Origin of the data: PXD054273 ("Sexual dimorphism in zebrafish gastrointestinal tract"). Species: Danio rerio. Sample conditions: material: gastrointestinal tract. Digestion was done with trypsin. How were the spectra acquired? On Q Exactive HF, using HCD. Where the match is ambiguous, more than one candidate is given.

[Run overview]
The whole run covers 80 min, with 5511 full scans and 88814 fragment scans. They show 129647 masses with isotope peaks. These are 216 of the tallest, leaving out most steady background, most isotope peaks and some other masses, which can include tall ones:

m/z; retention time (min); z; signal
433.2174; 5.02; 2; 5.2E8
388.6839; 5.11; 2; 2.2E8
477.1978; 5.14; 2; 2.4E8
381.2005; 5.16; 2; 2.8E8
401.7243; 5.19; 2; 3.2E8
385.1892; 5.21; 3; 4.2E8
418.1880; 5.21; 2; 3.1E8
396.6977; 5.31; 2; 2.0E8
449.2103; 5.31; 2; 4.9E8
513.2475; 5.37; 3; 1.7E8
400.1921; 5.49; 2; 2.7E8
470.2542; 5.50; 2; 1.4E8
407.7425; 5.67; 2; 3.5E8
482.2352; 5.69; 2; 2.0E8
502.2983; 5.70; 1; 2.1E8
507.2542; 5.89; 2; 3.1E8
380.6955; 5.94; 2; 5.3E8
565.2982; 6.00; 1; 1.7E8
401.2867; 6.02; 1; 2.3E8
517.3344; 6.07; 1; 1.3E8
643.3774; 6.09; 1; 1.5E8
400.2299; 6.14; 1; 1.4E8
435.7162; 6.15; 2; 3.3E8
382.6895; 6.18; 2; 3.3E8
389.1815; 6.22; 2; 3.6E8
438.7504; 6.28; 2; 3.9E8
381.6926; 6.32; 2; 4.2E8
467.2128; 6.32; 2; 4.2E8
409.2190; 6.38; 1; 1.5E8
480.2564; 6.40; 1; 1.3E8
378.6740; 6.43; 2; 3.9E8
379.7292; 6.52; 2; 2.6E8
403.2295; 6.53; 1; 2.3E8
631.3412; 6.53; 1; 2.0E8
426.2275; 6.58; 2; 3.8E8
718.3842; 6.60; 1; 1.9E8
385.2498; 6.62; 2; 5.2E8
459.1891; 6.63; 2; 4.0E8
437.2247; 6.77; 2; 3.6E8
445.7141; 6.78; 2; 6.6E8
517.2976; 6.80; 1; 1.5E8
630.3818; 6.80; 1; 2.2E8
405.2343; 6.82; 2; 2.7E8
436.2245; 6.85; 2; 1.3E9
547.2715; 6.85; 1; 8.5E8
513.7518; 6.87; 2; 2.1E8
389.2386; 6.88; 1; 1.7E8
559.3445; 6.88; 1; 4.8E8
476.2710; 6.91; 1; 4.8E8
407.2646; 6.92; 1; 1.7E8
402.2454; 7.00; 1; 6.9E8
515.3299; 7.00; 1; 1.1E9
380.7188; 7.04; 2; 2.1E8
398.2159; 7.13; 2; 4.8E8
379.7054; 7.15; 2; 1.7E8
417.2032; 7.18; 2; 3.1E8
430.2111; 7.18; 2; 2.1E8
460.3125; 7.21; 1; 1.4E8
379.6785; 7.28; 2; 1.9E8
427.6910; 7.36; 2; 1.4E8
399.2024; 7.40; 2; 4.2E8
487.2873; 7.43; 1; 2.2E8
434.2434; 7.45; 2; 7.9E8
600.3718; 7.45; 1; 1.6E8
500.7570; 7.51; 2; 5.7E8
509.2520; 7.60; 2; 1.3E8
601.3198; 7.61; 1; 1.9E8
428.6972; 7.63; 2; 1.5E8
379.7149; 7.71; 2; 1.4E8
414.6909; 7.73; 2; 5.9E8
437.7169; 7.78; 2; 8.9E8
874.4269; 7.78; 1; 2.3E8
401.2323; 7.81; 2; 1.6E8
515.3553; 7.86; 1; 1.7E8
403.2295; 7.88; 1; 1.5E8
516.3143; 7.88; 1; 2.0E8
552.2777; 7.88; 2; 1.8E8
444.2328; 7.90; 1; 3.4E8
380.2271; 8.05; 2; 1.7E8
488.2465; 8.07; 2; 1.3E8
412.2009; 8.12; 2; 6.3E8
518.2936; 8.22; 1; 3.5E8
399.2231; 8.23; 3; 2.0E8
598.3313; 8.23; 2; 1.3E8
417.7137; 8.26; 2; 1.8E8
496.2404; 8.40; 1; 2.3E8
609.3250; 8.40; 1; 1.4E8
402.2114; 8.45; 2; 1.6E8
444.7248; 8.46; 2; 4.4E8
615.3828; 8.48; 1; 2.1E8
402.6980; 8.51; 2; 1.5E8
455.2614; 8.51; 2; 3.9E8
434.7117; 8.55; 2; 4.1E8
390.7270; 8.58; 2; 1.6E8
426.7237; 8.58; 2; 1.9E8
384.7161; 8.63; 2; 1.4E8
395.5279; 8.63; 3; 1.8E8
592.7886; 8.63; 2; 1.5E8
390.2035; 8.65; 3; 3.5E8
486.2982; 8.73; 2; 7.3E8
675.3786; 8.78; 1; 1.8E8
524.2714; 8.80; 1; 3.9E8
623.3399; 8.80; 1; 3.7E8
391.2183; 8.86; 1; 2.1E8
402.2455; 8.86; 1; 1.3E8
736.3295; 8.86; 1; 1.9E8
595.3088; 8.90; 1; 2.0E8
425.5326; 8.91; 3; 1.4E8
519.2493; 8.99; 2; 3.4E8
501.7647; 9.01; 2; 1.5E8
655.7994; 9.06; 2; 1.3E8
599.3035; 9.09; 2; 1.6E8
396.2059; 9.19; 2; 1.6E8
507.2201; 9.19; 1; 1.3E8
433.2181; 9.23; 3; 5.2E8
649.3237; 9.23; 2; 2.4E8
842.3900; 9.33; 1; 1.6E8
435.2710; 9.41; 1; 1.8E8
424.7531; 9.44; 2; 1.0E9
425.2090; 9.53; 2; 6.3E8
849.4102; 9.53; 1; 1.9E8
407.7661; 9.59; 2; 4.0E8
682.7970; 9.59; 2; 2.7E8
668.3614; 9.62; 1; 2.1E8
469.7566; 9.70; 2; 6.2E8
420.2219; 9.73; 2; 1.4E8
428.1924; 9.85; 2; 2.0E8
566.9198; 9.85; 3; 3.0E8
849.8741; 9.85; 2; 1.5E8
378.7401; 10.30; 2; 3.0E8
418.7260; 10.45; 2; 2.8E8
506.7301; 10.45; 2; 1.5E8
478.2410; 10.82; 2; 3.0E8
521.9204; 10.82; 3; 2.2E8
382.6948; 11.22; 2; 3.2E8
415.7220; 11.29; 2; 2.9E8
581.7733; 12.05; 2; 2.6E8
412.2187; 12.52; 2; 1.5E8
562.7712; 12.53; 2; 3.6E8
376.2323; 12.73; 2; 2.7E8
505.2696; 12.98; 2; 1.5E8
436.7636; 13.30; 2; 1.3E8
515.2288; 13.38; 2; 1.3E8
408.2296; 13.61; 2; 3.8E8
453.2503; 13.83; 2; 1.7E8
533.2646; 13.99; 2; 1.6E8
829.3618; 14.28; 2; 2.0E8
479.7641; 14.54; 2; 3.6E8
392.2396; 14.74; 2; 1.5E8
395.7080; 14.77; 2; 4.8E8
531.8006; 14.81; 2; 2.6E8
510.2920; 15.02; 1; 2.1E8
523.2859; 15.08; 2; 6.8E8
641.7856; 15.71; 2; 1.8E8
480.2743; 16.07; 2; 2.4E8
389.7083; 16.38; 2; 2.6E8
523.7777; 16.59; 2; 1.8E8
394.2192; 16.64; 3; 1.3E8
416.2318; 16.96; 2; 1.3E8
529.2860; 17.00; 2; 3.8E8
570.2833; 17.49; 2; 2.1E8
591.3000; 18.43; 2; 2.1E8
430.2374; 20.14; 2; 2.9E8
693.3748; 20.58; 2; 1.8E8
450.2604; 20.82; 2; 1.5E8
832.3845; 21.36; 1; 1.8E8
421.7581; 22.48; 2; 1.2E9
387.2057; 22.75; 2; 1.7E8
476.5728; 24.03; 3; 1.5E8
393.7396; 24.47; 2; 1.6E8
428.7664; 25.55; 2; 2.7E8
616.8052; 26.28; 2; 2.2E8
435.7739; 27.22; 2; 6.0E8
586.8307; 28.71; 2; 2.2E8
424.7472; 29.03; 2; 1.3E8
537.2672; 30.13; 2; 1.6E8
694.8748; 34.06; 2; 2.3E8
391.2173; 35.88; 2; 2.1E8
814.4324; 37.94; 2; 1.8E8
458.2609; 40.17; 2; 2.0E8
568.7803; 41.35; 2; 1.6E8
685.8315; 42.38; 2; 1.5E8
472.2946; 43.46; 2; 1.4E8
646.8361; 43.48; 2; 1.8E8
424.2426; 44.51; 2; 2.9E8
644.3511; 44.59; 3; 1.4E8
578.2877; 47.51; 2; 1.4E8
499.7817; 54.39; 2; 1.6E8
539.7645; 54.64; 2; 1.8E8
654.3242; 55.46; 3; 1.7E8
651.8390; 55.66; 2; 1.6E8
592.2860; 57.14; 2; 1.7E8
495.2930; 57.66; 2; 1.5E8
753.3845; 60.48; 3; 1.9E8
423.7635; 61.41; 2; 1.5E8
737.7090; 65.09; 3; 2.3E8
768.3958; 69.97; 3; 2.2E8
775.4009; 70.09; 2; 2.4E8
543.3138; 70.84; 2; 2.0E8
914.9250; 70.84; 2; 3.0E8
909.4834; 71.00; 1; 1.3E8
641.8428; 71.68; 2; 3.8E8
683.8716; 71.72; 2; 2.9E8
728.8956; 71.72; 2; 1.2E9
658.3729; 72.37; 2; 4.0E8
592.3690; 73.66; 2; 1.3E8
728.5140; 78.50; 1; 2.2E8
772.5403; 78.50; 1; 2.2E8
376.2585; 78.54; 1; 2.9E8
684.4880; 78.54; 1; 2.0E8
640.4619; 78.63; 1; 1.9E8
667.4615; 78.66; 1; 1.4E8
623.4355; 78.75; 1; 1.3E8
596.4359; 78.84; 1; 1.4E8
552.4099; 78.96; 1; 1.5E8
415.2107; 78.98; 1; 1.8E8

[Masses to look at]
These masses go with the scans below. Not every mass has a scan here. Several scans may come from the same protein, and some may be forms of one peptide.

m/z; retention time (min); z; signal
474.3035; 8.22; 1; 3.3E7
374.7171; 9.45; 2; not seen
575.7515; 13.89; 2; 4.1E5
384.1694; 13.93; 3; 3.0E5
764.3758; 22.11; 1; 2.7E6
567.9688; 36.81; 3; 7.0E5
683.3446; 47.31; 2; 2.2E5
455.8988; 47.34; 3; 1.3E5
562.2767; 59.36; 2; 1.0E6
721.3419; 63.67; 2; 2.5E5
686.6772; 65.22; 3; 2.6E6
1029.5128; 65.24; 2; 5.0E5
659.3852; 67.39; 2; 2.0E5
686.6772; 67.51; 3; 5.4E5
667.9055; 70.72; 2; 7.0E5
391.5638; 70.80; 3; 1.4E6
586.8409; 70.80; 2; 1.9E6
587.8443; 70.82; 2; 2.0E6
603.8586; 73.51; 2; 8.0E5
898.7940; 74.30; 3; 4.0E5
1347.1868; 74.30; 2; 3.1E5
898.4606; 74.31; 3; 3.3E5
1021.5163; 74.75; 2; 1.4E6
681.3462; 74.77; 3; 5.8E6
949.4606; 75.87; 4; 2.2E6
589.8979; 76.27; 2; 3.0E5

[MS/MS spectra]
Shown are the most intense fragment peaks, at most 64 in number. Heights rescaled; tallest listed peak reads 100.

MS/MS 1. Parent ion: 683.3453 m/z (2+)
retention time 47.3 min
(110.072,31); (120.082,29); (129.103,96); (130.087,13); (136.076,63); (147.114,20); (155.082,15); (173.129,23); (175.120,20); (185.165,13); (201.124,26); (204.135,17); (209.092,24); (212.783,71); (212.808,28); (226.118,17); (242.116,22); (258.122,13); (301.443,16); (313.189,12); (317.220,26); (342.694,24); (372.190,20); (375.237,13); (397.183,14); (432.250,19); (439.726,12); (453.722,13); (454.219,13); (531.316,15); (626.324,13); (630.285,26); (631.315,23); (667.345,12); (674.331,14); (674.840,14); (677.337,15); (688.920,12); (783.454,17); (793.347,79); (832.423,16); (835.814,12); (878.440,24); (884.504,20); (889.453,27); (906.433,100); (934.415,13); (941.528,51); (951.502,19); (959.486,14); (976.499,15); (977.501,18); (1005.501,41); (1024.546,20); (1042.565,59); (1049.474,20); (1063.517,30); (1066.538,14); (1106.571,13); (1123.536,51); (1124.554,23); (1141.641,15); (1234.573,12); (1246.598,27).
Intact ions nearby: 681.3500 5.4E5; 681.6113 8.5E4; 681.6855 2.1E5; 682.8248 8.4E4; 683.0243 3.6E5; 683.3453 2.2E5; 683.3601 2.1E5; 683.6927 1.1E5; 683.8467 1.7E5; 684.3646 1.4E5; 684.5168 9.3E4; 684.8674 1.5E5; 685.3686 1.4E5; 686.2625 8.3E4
Explained peaks: 120.082 is immonium F, 129.103 is y1-H2O, 130.087 is y1-NH3, 147.114 is y1, 204.135 is y2, 226.118 is b2-NH3, 317.220 is y3, 397.183 is b4-H2O, 432.250 is y4, 531.316 is y5, 626.324 is y11^2, 674.840 is precursor-NH3^2, 951.502 is y8, 1049.474 is b9, 1066.538 is y9, 1123.536 is y10
Sequence: NKGDC[+57.0215]FIVDLGK
Estimated probability: 99%
Next best: nothing close

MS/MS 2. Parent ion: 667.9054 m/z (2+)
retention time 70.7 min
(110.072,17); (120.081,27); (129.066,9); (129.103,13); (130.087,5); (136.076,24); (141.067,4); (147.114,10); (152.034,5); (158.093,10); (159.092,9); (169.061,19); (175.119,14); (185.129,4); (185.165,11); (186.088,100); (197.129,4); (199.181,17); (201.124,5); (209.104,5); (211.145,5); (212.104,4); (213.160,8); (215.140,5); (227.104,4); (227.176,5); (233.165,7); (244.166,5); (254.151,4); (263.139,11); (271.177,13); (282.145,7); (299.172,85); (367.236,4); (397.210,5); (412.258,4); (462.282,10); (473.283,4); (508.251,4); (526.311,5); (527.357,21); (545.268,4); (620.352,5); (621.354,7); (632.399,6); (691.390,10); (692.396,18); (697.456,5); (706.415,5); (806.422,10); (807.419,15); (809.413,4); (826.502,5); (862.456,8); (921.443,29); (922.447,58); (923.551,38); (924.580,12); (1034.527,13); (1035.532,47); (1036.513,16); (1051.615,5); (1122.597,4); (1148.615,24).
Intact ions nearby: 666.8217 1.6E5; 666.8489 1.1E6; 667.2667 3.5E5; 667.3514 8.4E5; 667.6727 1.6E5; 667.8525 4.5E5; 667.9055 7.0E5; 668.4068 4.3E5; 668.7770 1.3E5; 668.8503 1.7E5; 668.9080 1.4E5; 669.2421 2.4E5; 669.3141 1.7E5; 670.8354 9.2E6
Explained peaks: 129.103 is y1-H2O, 130.087 is y1-NH3, 147.114 is y1, 158.093 is a2, 169.061 is b2-NH3, 186.088 is b2, 201.124 is y2-NH3, 271.177 is a3, 282.145 is b3-NH3, 299.172 is b3, 367.236 is int. GIPV, 397.210 is int. LPEG, 412.258 is b4, 462.282 is y9^2, 527.357 is y5, 620.352 is b6-H2O, 697.456 is y7, 826.502 is y8, 923.551 is y9
Sequence: NALLPEGIPVLAK
Estimated probability: 99%
Next best: nothing close
Likely interfering peptide: GQLIDDAFNLAR [z=2] - 175.119 is y1, 473.283 is y4, 691.390 is y6, 806.422 is y7, 921.443 is y8, 1034.527 is y9

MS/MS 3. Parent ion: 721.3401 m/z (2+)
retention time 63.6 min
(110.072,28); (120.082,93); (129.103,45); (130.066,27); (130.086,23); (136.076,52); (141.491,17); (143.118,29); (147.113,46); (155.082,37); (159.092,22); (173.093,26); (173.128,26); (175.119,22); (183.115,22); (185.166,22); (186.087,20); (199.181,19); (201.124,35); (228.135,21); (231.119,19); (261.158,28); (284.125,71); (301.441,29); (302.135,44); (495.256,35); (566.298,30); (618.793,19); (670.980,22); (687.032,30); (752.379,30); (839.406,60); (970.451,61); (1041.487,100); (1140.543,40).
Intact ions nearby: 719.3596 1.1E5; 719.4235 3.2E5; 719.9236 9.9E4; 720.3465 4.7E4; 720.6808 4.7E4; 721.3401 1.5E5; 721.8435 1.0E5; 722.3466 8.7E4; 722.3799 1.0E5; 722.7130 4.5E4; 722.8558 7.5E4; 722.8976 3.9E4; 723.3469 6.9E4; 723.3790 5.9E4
Explained peaks: 120.082 is immonium F, 129.103 is y1-H2O, 130.086 is y1-NH3, 147.113 is y1, 155.082 is b2-H2O, 159.092 is immonium W, 173.093 is b2, 261.158 is y2, 284.125 is b3-H2O, 302.135 is b3, 495.256 is y4, 566.298 is y5, 752.379 is y6, 839.406 is y7, 970.451 is y8, 1041.487 is y9, 1140.543 is y10
Sequence: ATEVAMSWASFNK
Estimated probability: 99%
Next best: nothing close

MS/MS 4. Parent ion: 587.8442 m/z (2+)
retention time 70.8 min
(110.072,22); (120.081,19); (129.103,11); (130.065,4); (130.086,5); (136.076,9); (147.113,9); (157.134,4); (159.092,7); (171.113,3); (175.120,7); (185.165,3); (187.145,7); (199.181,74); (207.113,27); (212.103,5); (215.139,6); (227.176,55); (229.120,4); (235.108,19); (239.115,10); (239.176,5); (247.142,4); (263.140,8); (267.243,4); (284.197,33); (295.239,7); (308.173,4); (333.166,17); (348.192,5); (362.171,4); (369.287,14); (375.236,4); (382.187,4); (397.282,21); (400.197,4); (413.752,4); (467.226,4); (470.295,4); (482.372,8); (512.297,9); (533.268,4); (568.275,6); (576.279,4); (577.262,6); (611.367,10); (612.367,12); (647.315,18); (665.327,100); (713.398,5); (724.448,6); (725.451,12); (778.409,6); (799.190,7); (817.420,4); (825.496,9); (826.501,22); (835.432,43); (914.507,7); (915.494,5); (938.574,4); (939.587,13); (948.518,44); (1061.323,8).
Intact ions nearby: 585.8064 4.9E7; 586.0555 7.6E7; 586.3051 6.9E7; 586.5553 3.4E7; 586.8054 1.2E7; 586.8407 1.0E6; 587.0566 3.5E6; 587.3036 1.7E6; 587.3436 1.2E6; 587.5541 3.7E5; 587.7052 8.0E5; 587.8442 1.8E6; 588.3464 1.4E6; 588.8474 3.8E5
Explained peaks: 110.072 is immonium H, 120.081 is immonium F, 175.120 is y1, 207.113 is a2, 235.108 is b2, 348.192 is b3, 375.236 is y3, 512.297 is y4, 611.367 is y5, 612.367 is y5 M+1, 724.448 is y6, 725.451 is y6 M+1, 825.496 is y7, 826.501 is y7 M+1, 938.574 is y8
Sequence: SFLTLVHSLR isolated at M+2
Estimated probability: 85%
Next best: nothing close

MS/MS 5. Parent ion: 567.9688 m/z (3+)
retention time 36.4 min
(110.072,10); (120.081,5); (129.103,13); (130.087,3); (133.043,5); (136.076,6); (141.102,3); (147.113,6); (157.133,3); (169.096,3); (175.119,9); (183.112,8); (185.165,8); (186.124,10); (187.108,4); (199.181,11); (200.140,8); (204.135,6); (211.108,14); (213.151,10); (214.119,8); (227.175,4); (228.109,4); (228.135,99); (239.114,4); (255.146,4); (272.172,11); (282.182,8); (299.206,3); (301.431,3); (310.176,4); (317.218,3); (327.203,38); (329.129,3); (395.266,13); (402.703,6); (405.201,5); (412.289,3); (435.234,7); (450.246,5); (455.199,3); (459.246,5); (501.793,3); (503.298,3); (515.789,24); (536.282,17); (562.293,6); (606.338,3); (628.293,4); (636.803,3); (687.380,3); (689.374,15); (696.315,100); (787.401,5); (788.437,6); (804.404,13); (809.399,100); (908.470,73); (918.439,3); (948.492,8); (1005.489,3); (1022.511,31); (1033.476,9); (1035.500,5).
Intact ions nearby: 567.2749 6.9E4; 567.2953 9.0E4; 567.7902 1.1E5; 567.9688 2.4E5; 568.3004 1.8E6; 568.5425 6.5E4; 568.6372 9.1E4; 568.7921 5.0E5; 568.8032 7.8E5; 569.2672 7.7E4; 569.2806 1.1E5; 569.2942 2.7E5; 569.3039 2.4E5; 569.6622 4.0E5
Explained peaks: 110.072 is immonium H, 120.081 is immonium F, 129.103 is y1-H2O, 130.087 is y1-NH3, 147.113 is y1, 186.124 is y2-H2O, 187.108 is y2-NH3, 204.135 is y2, 299.206 is y3-H2O, 317.218 is y3, 412.289 is y4-H2O, 562.293 is precursor-NH3^3, 628.293 is b12-NH3^2, 636.803 is b12^2, 787.401 is y15^2, 948.492 is y10
Sequence: KNNIFHGSSAESILGK
Estimated probability: 90%
Next best: nothing close

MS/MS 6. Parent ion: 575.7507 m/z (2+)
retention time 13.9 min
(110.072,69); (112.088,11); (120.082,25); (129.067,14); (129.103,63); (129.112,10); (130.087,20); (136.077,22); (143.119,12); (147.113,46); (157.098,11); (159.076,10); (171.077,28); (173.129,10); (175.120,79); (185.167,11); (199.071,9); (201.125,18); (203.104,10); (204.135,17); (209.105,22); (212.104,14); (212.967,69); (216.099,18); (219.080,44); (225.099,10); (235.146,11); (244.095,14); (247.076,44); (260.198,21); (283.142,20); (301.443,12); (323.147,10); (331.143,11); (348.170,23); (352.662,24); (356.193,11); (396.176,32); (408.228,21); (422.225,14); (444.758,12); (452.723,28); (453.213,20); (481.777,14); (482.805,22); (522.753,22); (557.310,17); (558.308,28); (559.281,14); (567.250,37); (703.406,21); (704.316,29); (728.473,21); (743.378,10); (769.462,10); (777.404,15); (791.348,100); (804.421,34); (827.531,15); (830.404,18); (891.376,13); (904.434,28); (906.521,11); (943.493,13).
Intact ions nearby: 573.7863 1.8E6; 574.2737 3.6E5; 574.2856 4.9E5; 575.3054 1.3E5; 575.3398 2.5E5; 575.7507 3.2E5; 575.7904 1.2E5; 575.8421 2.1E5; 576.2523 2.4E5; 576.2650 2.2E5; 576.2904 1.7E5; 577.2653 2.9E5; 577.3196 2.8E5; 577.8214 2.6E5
Explained peaks: 110.072 is immonium H, 112.088 is immonium R-NH3, 136.077 is immonium Y, 175.120 is y1, 219.080 is a2, 247.076 is b2, 352.662 is y5^2, 396.176 is y6^2, 452.723 is y7^2, 453.213 is y3, 567.250 is y4, 704.316 is y5, 791.348 is y6, 904.434 is y7
Sequence: DMISHNYDR
Estimated probability: 99%
Next best: nothing close

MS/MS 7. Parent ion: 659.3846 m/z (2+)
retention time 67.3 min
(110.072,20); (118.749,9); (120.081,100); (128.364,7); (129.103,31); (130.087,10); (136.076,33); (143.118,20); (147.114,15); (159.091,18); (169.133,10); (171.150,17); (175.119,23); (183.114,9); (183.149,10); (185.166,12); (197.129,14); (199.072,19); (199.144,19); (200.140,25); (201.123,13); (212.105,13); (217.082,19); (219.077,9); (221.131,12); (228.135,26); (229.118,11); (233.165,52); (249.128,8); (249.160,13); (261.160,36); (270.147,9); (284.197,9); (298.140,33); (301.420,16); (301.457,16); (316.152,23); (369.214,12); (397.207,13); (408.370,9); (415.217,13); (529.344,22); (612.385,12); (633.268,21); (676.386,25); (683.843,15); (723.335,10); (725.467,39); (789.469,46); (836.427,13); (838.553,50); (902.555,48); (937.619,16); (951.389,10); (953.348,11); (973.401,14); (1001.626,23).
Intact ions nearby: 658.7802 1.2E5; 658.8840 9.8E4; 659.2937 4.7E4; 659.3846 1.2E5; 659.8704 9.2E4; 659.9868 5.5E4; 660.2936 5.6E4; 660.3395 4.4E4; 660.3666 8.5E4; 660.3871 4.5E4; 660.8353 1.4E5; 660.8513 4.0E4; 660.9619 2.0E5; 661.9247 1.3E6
Explained peaks: 175.119 is y1, 199.072 is b2-H2O, 217.082 is b2, 298.140 is b3-H2O, 316.152 is b3, 397.207 is b4-H2O, 415.217 is b4, 529.344 is y5, 612.385 is y6-CH4SO, 676.386 is y6, 725.467 is y7-CH4SO, 789.469 is y7, 838.553 is y8-CH4SO, 902.555 is y8, 937.619 is y9-CH4SO, 1001.626 is y9
Sequence: ESVVIIM[+15.9949]GALLR isolated at M+1
Estimated probability: 99%
Next best: nothing close

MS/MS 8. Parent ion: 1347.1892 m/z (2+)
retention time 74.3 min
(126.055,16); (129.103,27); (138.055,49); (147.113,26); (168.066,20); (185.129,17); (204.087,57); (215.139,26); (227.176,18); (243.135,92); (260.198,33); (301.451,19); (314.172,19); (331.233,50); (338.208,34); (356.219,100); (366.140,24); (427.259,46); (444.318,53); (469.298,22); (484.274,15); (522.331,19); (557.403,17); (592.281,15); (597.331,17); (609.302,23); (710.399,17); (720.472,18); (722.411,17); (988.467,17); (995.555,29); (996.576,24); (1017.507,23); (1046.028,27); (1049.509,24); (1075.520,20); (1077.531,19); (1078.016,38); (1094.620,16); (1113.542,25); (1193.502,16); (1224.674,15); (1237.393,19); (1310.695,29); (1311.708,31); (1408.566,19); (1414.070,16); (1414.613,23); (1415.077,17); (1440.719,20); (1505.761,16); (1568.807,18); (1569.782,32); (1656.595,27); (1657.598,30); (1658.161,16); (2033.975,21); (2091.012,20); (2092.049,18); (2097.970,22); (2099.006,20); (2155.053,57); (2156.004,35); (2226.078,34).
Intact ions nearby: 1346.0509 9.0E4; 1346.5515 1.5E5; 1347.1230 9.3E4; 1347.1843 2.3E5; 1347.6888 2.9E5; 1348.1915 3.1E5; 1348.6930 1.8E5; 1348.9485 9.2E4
Explained peaks: 129.103 is y1-H2O, 147.113 is y1, 215.139 is a2, 243.135 is b2, 260.198 is y2, 331.233 is y3, 338.208 is b3-H2O, 356.219 is b3, 444.318 is y4, 469.298 is b4, 522.331 is b5-H2O, 557.403 is y5, 720.472 is y6, 995.555 is y8, 1077.531 is y19^2, 1094.620 is y9, 1310.695 is y11, 1311.708 is y11 M+1, 1568.807 is y13
Sequence: ELLLAGPDSTQEESEVQM[+15.9949]YLLALK
Estimated probability: 99%
Next best: nothing close

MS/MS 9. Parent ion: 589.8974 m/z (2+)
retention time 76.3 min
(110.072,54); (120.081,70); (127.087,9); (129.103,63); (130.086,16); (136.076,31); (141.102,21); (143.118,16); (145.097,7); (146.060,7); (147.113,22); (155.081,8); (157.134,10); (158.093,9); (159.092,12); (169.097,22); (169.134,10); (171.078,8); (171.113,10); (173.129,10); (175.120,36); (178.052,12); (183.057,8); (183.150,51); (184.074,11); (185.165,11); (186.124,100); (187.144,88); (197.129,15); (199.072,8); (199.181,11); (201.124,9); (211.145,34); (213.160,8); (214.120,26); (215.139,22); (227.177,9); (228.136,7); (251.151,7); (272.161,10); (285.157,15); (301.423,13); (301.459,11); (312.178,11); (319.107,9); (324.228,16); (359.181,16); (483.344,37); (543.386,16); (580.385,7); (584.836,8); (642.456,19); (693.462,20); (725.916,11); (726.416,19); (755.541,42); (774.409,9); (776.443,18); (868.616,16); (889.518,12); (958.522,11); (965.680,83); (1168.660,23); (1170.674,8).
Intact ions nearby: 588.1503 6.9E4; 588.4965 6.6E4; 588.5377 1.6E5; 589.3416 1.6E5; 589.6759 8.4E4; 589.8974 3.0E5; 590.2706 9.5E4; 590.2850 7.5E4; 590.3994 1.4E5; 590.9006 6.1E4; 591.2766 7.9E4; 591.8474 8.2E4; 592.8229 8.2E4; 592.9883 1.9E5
Explained peaks: 129.103 is y1-H2O, 130.086 is y1-NH3, 147.113 is y1, 186.124 is a2, 214.120 is b2, 324.228 is int. PLL, 483.344 is y9^2, 543.386 is y5, 642.456 is y6, 755.541 is y7, 868.616 is y8, 965.680 is y9
Sequence: NVPLLVLLGLK
Estimated probability: 99%
Next best: nothing close

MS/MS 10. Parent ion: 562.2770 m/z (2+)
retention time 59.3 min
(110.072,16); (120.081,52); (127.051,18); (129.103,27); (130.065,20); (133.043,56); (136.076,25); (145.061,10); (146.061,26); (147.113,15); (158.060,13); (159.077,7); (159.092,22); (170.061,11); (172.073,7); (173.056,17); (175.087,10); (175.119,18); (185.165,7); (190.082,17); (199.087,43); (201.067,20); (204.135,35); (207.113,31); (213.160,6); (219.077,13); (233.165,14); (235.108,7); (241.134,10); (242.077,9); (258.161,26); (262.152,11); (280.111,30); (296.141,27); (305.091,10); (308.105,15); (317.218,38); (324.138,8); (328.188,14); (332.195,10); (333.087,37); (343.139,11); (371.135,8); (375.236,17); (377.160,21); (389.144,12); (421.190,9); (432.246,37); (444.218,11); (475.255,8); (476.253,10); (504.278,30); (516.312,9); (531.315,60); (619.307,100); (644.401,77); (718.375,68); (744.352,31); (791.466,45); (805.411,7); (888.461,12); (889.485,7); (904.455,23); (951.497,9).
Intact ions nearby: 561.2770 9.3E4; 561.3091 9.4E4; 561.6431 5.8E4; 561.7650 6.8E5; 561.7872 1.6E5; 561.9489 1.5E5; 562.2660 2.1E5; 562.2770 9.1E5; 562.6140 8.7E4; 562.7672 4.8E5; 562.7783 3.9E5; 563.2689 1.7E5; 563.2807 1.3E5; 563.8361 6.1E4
Relative to scan 1, the neutral mass is about 242.14 Da lighter. The peaks in common include that scan's y1, y2, y3, y4, y5 and y8.
Explained peaks: 120.081 is immonium F, 129.103 is y1-H2O, 133.043 is immonium C(cam), 145.061 is a2, 147.113 is y1, 173.056 is b2, 204.135 is y2, 305.091 is a3, 317.218 is y3, 328.188 is int. IVD, 333.087 is b3, 421.190 is int. C[+57.0215]FI, 432.246 is y4, 475.255 is int. FIVD, 476.253 is y8^2, 531.315 is y5, 644.401 is y6, 791.466 is y7, 951.497 is y8
Sequence: GDC[+57.0215]FIVDLGK
Estimated probability: 99%
Next best: nothing close

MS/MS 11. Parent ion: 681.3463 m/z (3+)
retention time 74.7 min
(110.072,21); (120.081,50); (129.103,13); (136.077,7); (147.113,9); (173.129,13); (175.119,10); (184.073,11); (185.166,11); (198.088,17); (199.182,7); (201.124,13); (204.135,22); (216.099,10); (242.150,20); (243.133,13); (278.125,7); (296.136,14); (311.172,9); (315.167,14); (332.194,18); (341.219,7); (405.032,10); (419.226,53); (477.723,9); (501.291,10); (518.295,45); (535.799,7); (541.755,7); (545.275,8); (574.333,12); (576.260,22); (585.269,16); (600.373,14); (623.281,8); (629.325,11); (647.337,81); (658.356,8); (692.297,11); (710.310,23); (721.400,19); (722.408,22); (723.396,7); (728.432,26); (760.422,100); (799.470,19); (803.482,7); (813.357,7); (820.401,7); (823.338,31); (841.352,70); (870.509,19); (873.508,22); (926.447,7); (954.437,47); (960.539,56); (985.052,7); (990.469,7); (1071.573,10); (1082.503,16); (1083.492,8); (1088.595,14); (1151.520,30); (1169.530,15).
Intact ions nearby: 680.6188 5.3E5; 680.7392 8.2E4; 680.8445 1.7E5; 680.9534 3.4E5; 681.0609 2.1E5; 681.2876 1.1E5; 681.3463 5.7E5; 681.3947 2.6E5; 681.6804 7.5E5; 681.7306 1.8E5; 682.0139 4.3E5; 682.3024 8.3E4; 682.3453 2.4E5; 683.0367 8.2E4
Explained peaks: 110.072 is immonium H, 129.103 is y1-H2O, 147.113 is y1, 173.129 is int. SL-CO, 198.088 is int. QS-H2O, 201.124 is int. SL, 204.135 is y2, 216.099 is int. QS, 242.150 is int. LQ, 243.133 is int. LE, 278.125 is b3-H2O, 296.136 is b3, 315.167 is y3-NH3, 332.194 is y3, 419.226 is y4, 477.723 is b9^2, 518.295 is y5, 535.799 is y10-H2O^2, 541.755 is b10^2, 576.260 is b11-H2O^2, 585.269 is b11^2, 623.281 is b6, 629.325 is y6-H2O, 647.337 is y6, 658.356 is y12-NH3^2, 692.297 is b7-H2O, 710.310 is b7, 760.422 is y7, 813.357 is a8, 823.338 is b8-H2O, 841.352 is b8, 873.508 is y8, 926.447 is a9, 954.437 is b9, 960.539 is y9, 1071.573 is y10-NH3, 1082.503 is b10, 1088.595 is y10, 1151.520 is b11-H2O, 1169.530 is b11
Sequence: ASHPTESMLQSLLEVSQGK
Estimated probability: 99%
Next best: nothing close

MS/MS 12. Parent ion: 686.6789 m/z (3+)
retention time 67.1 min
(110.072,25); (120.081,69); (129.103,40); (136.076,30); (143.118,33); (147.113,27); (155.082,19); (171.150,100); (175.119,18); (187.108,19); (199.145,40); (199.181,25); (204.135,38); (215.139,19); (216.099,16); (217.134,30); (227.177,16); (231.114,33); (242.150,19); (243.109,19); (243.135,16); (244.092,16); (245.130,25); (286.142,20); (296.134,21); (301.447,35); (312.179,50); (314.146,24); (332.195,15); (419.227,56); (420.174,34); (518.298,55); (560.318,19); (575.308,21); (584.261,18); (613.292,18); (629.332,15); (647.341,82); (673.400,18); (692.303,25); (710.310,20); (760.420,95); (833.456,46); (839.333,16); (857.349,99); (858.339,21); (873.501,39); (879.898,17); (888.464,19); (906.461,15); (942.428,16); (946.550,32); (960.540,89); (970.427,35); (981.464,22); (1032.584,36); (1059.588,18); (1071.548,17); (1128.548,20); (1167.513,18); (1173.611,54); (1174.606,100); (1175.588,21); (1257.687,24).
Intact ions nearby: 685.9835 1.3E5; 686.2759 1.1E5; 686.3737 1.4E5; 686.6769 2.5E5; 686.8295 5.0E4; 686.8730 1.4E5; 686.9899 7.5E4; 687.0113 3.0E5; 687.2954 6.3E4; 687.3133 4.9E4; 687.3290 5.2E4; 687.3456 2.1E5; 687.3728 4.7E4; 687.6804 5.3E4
Against scan 11, the neutral mass is about 16.00 Da heavier. Shared peaks include that scan's y2, y3, y4, y5, y6, y7, y8 and y9. Shifted by that mass: scan 11's b8 to 857.349, b9 to 970.427.
Explained peaks: 110.072 is immonium H, 129.103 is y1-H2O, 147.113 is y1, 187.108 is y2-NH3, 199.181 is int. LL-CO, 204.135 is y2, 215.139 is int. LE-CO, 216.099 is int. QS, 227.177 is int. LL, 242.150 is int. LQ, 243.135 is int. LE, 296.134 is b3, 332.195 is y3, 419.227 is y4, 420.174 is b8-H2O^2, 518.298 is y5, 584.261 is b11-H2O^2, 629.332 is y6-H2O, 647.341 is y6, 692.303 is b7-H2O, 710.310 is b7, 760.420 is y7, 839.333 is b8-H2O, 857.349 is b8, 873.501 is y8, 960.540 is y9, 970.427 is b9, 1167.513 is b11-H2O
Sequence: ASHPTESM[+15.9949]LQSLLEVSQGK
Estimated probability: 99%
Next best: nothing close

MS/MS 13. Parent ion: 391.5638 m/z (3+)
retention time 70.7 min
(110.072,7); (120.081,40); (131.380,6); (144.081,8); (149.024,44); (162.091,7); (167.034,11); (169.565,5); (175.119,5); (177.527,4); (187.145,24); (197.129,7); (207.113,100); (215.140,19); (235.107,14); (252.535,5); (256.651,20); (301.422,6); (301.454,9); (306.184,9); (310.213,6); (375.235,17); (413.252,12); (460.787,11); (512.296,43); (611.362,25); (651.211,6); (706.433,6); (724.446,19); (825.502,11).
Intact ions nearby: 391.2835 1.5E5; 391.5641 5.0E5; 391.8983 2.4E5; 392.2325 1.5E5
Explained peaks: 110.072 is immonium H, 120.081 is immonium F, 175.119 is y1, 187.145 is int. LT-CO, 197.129 is int. LT-H2O, 207.113 is a2, 215.140 is int. LT, 235.107 is b2, 256.651 is y4^2, 306.184 is y5^2, 375.235 is y3, 413.252 is y7^2, 460.787 is y8-H2O^2, 512.296 is y4, 611.362 is y5, 706.433 is y6-H2O, 724.446 is y6, 825.502 is y7
Sequence: SFLTLVHSLR
Estimated probability: 99%
Next best: nothing close

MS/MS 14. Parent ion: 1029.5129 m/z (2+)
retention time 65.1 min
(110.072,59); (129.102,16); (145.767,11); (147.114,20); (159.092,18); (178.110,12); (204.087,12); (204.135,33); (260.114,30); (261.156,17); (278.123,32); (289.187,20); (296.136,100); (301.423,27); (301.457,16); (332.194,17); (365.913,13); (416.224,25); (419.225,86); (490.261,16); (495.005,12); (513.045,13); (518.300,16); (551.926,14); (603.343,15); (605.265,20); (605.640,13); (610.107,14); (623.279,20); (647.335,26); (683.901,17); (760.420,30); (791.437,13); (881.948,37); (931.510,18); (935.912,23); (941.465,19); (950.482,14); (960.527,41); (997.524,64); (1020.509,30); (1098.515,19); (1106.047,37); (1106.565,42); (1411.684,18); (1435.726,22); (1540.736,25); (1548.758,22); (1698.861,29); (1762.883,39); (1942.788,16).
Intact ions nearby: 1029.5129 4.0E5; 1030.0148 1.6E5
Same neutral mass as scan 12, in a different charge state, but 2 min earlier. Recurring here: scan 12's y1, y2, y3, y4, y5, y6, y7 and y9.
Explained peaks: 110.072 is immonium H, 129.102 is y1-H2O, 147.114 is y1, 204.135 is y2, 278.123 is b3-H2O, 296.136 is b3, 332.194 is y3, 419.225 is y4, 518.300 is y5, 605.265 is b6-H2O, 623.279 is b6, 647.335 is y6, 760.420 is y7, 881.948 is y16^2, 941.465 is y17-H2O^2, 950.482 is y17^2, 960.527 is y9, 1020.509 is precursor-H2O^2, 1411.684 is b13, 1435.726 is y13, 1540.736 is b14, 1762.883 is y16
Sequence: ASHPTESM[+15.9949]LQSLLEVSQGK
Estimated probability: 99%
Next best: nothing close

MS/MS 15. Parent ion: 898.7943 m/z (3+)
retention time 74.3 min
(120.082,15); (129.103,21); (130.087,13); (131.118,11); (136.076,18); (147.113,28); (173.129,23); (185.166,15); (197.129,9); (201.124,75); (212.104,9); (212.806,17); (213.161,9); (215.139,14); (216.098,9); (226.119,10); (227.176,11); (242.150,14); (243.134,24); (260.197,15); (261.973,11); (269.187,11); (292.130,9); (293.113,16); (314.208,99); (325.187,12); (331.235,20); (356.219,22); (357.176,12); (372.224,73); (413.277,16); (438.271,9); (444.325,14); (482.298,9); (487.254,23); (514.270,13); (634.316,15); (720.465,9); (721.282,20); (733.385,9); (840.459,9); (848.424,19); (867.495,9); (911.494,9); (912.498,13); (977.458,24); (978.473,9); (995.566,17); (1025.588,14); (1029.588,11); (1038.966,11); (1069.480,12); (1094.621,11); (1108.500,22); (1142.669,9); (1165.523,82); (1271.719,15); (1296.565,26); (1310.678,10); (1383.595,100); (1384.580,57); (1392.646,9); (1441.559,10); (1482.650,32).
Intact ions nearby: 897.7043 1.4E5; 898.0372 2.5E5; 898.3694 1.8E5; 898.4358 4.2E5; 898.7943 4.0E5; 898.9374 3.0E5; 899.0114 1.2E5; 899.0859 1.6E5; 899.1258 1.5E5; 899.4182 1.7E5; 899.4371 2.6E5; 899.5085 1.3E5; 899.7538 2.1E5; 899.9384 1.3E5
Explained peaks: 129.103 is y1-H2O, 130.087 is y1-NH3, 136.076 is immonium Y, 147.113 is y1, 215.139 is a2, 226.119 is int. AGP, 242.150 is int. LAG, 243.134 is b2, 260.197 is y2, 314.208 is y3-NH3, 331.235 is y3, 356.219 is b3, 357.176 is int. EVQ, 720.465 is y6, 867.495 is y7, 995.566 is y8, 1094.621 is y9
Sequence: ELLLAGPDSTQEESEVQM[+15.9949]YLLALK isolated at M+1
Estimated probability: 90%
Next best: nothing close

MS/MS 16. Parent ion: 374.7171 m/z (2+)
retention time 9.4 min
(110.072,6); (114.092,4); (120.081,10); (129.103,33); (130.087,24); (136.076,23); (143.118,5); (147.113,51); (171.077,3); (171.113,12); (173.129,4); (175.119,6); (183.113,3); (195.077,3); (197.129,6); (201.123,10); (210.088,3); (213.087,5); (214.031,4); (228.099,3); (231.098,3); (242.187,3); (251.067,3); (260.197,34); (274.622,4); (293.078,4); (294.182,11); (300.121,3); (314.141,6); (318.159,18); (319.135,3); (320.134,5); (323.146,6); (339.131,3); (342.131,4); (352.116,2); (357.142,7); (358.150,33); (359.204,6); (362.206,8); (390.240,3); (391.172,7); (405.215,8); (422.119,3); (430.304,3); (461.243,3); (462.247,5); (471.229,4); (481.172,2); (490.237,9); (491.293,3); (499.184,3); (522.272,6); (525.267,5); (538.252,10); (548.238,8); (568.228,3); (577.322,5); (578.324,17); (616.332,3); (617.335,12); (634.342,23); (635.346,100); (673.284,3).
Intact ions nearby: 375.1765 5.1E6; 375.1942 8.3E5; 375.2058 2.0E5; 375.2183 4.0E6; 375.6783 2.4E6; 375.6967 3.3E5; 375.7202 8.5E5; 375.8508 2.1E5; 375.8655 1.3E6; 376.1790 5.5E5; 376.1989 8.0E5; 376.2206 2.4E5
Explained peaks: 129.103 is y1-H2O, 130.087 is y1-NH3, 143.118 is a2, 147.113 is y1, 171.113 is b2, 242.187 is y2-H2O, 260.197 is y2, 577.322 is y5, 578.324 is y5 M+1, 616.332 is y6-H2O, 617.335 is y6-H2O M+1, 634.342 is y6, 635.346 is y6 M+1
Sequence: IGSTEIK isolated at M+1
Estimated probability: 95%
Next best: nothing close

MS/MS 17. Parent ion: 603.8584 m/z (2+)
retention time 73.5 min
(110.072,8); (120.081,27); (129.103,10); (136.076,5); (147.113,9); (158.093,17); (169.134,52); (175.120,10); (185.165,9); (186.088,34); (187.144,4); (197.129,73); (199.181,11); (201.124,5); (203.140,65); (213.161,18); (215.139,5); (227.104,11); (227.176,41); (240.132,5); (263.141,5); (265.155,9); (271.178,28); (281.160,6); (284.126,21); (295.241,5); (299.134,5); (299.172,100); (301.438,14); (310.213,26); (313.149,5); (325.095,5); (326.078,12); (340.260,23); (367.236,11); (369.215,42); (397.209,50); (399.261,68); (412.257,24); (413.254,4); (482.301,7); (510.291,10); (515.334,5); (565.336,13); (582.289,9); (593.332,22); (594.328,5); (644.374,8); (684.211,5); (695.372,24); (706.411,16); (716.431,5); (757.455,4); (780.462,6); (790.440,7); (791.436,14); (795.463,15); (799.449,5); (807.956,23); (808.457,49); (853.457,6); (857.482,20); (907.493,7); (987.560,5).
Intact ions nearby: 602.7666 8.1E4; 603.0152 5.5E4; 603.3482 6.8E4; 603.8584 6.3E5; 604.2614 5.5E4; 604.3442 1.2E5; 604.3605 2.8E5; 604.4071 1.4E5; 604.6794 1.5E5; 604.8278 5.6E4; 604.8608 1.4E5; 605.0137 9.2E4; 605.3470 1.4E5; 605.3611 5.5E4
Compared with scan 2, the neutral mass is about 128.09 Da lighter. Recurring here: that scan's b2, b3 and b4. Moved by the same mass: scan 2's y5 to 399.261 (y4 here), y9 to 795.463 (y8 here).
Explained peaks: 158.093 is a2, 186.088 is b2, 203.140 is y2, 271.178 is a3, 281.160 is b3-H2O, 284.126 is int. PEG, 299.172 is b3, 310.213 is int. IPV, 367.236 is int. GIPV, 397.209 is int. LPEG, 399.261 is y4, 412.257 is b4, 593.332 is int. PEGIPV, 695.372 is b7, 780.462 is a8, 790.440 is b8-H2O, 791.436 is b8-NH3, 795.463 is y8, 808.457 is b8, 987.560 is b10-NH3
Sequence: NALLPEGIPVLA
Estimated probability: 99%
Next best: nothing close

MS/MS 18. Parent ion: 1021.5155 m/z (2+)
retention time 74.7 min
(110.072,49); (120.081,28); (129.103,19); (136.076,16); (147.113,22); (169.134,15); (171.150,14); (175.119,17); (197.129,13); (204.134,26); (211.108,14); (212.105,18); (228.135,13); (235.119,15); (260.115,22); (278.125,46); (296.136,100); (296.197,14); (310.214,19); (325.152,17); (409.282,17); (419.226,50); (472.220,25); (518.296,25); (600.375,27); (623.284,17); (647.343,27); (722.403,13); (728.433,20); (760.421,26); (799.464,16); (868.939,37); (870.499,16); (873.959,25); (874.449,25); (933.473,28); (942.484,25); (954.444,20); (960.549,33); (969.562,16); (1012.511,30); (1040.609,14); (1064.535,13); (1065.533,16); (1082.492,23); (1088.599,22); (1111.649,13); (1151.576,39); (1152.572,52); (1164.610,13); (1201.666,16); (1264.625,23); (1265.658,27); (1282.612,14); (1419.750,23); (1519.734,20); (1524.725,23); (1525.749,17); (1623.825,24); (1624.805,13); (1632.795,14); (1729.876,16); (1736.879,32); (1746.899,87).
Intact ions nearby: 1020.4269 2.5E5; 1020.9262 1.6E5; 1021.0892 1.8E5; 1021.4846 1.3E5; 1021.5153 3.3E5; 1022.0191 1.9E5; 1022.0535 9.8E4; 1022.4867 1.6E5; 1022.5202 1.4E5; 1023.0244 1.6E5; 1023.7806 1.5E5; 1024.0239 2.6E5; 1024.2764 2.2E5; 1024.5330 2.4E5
The same neutral mass as scan 11, at another charge and at about the same time. The peaks in common include scan 11's y1, y2, y4, y5, y6, y7, y9 and y10.
Explained peaks: 110.072 is immonium H, 129.103 is y1-H2O, 147.113 is y1, 204.134 is y2, 235.119 is int. HP, 278.125 is b3-H2O, 296.136 is b3, 419.226 is y4, 518.296 is y5, 623.284 is b6, 647.343 is y6, 760.421 is y7, 873.959 is y16^2, 933.473 is y17-H2O^2, 942.484 is y17^2, 954.444 is b9, 960.549 is y9, 1012.511 is precursor-H2O^2, 1082.492 is b10, 1088.599 is y10, 1201.666 is y11, 1282.612 is b12, 1419.750 is y13, 1524.725 is b14, 1623.825 is b15, 1632.795 is y15-NH3, 1729.876 is y16-NH3, 1746.899 is y16
Sequence: ASHPTESMLQSLLEVSQGK
Estimated probability: 99%
Next best: nothing close

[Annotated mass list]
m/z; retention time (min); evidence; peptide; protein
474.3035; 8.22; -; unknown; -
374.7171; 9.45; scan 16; IGSTEIK isolated at M+1; mttp
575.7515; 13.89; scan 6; DMISHNYDR; mttp
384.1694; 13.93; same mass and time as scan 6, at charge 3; DMISHNYDR; mttp
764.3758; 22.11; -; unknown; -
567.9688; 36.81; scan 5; KNNIFHGSSAESILGK; mttp
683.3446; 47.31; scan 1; NKGDC[+57.0215]FIVDLGK; scinlb
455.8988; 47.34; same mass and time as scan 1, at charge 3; NKGDC[+57.0215]FIVDLGK; scinlb
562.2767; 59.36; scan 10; GDC[+57.0215]FIVDLGK; scinlb
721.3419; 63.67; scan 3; ATEVAMSWASFNK; scinlb
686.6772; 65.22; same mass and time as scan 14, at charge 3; ASHPTESM[+15.9949]LQSLLEVSQGK; mttp
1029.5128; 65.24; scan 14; ASHPTESM[+15.9949]LQSLLEVSQGK; mttp
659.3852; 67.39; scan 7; ESVVIIM[+15.9949]GALLR isolated at M+1; mttp
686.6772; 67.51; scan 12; ASHPTESM[+15.9949]LQSLLEVSQGK; mttp
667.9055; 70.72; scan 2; NALLPEGIPVLAK; mttp
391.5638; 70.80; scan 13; SFLTLVHSLR; mttp
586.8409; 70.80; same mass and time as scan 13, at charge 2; SFLTLVHSLR; mttp
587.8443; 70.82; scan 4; SFLTLVHSLR isolated at M+2; mttp
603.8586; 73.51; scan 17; NALLPEGIPVLA; mttp
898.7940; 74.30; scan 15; ELLLAGPDSTQEESEVQM[+15.9949]YLLALK isolated at M+1; mttp
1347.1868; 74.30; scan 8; ELLLAGPDSTQEESEVQM[+15.9949]YLLALK; mttp
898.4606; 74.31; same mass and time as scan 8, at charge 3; ELLLAGPDSTQEESEVQM[+15.9949]YLLALK; mttp
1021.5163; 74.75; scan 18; ASHPTESMLQSLLEVSQGK; mttp
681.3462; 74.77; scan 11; ASHPTESMLQSLLEVSQGK; mttp
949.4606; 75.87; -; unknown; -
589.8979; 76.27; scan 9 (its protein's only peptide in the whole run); NVPLLVLLGLK; dgkaa (rests on one peptide)

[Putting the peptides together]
- Scans 1, 3 and 10: 3 peptides of Macrophage-capping protein (scinlb, A5PMZ3). These scans cover residues 144-166 of its 720 residues.
- Scans 2, 4, 5, 6, 7, 8, 11, 12, 13, 14, 15, 16, 17 and 18: 9 peptides of Microsomal triglyceride transfer protein large subunit (mttp, A0A0R4IVV0). These scans cover residues 96-111, 326-335, 398-435, 453-489 and 597-605 of its 884 residues.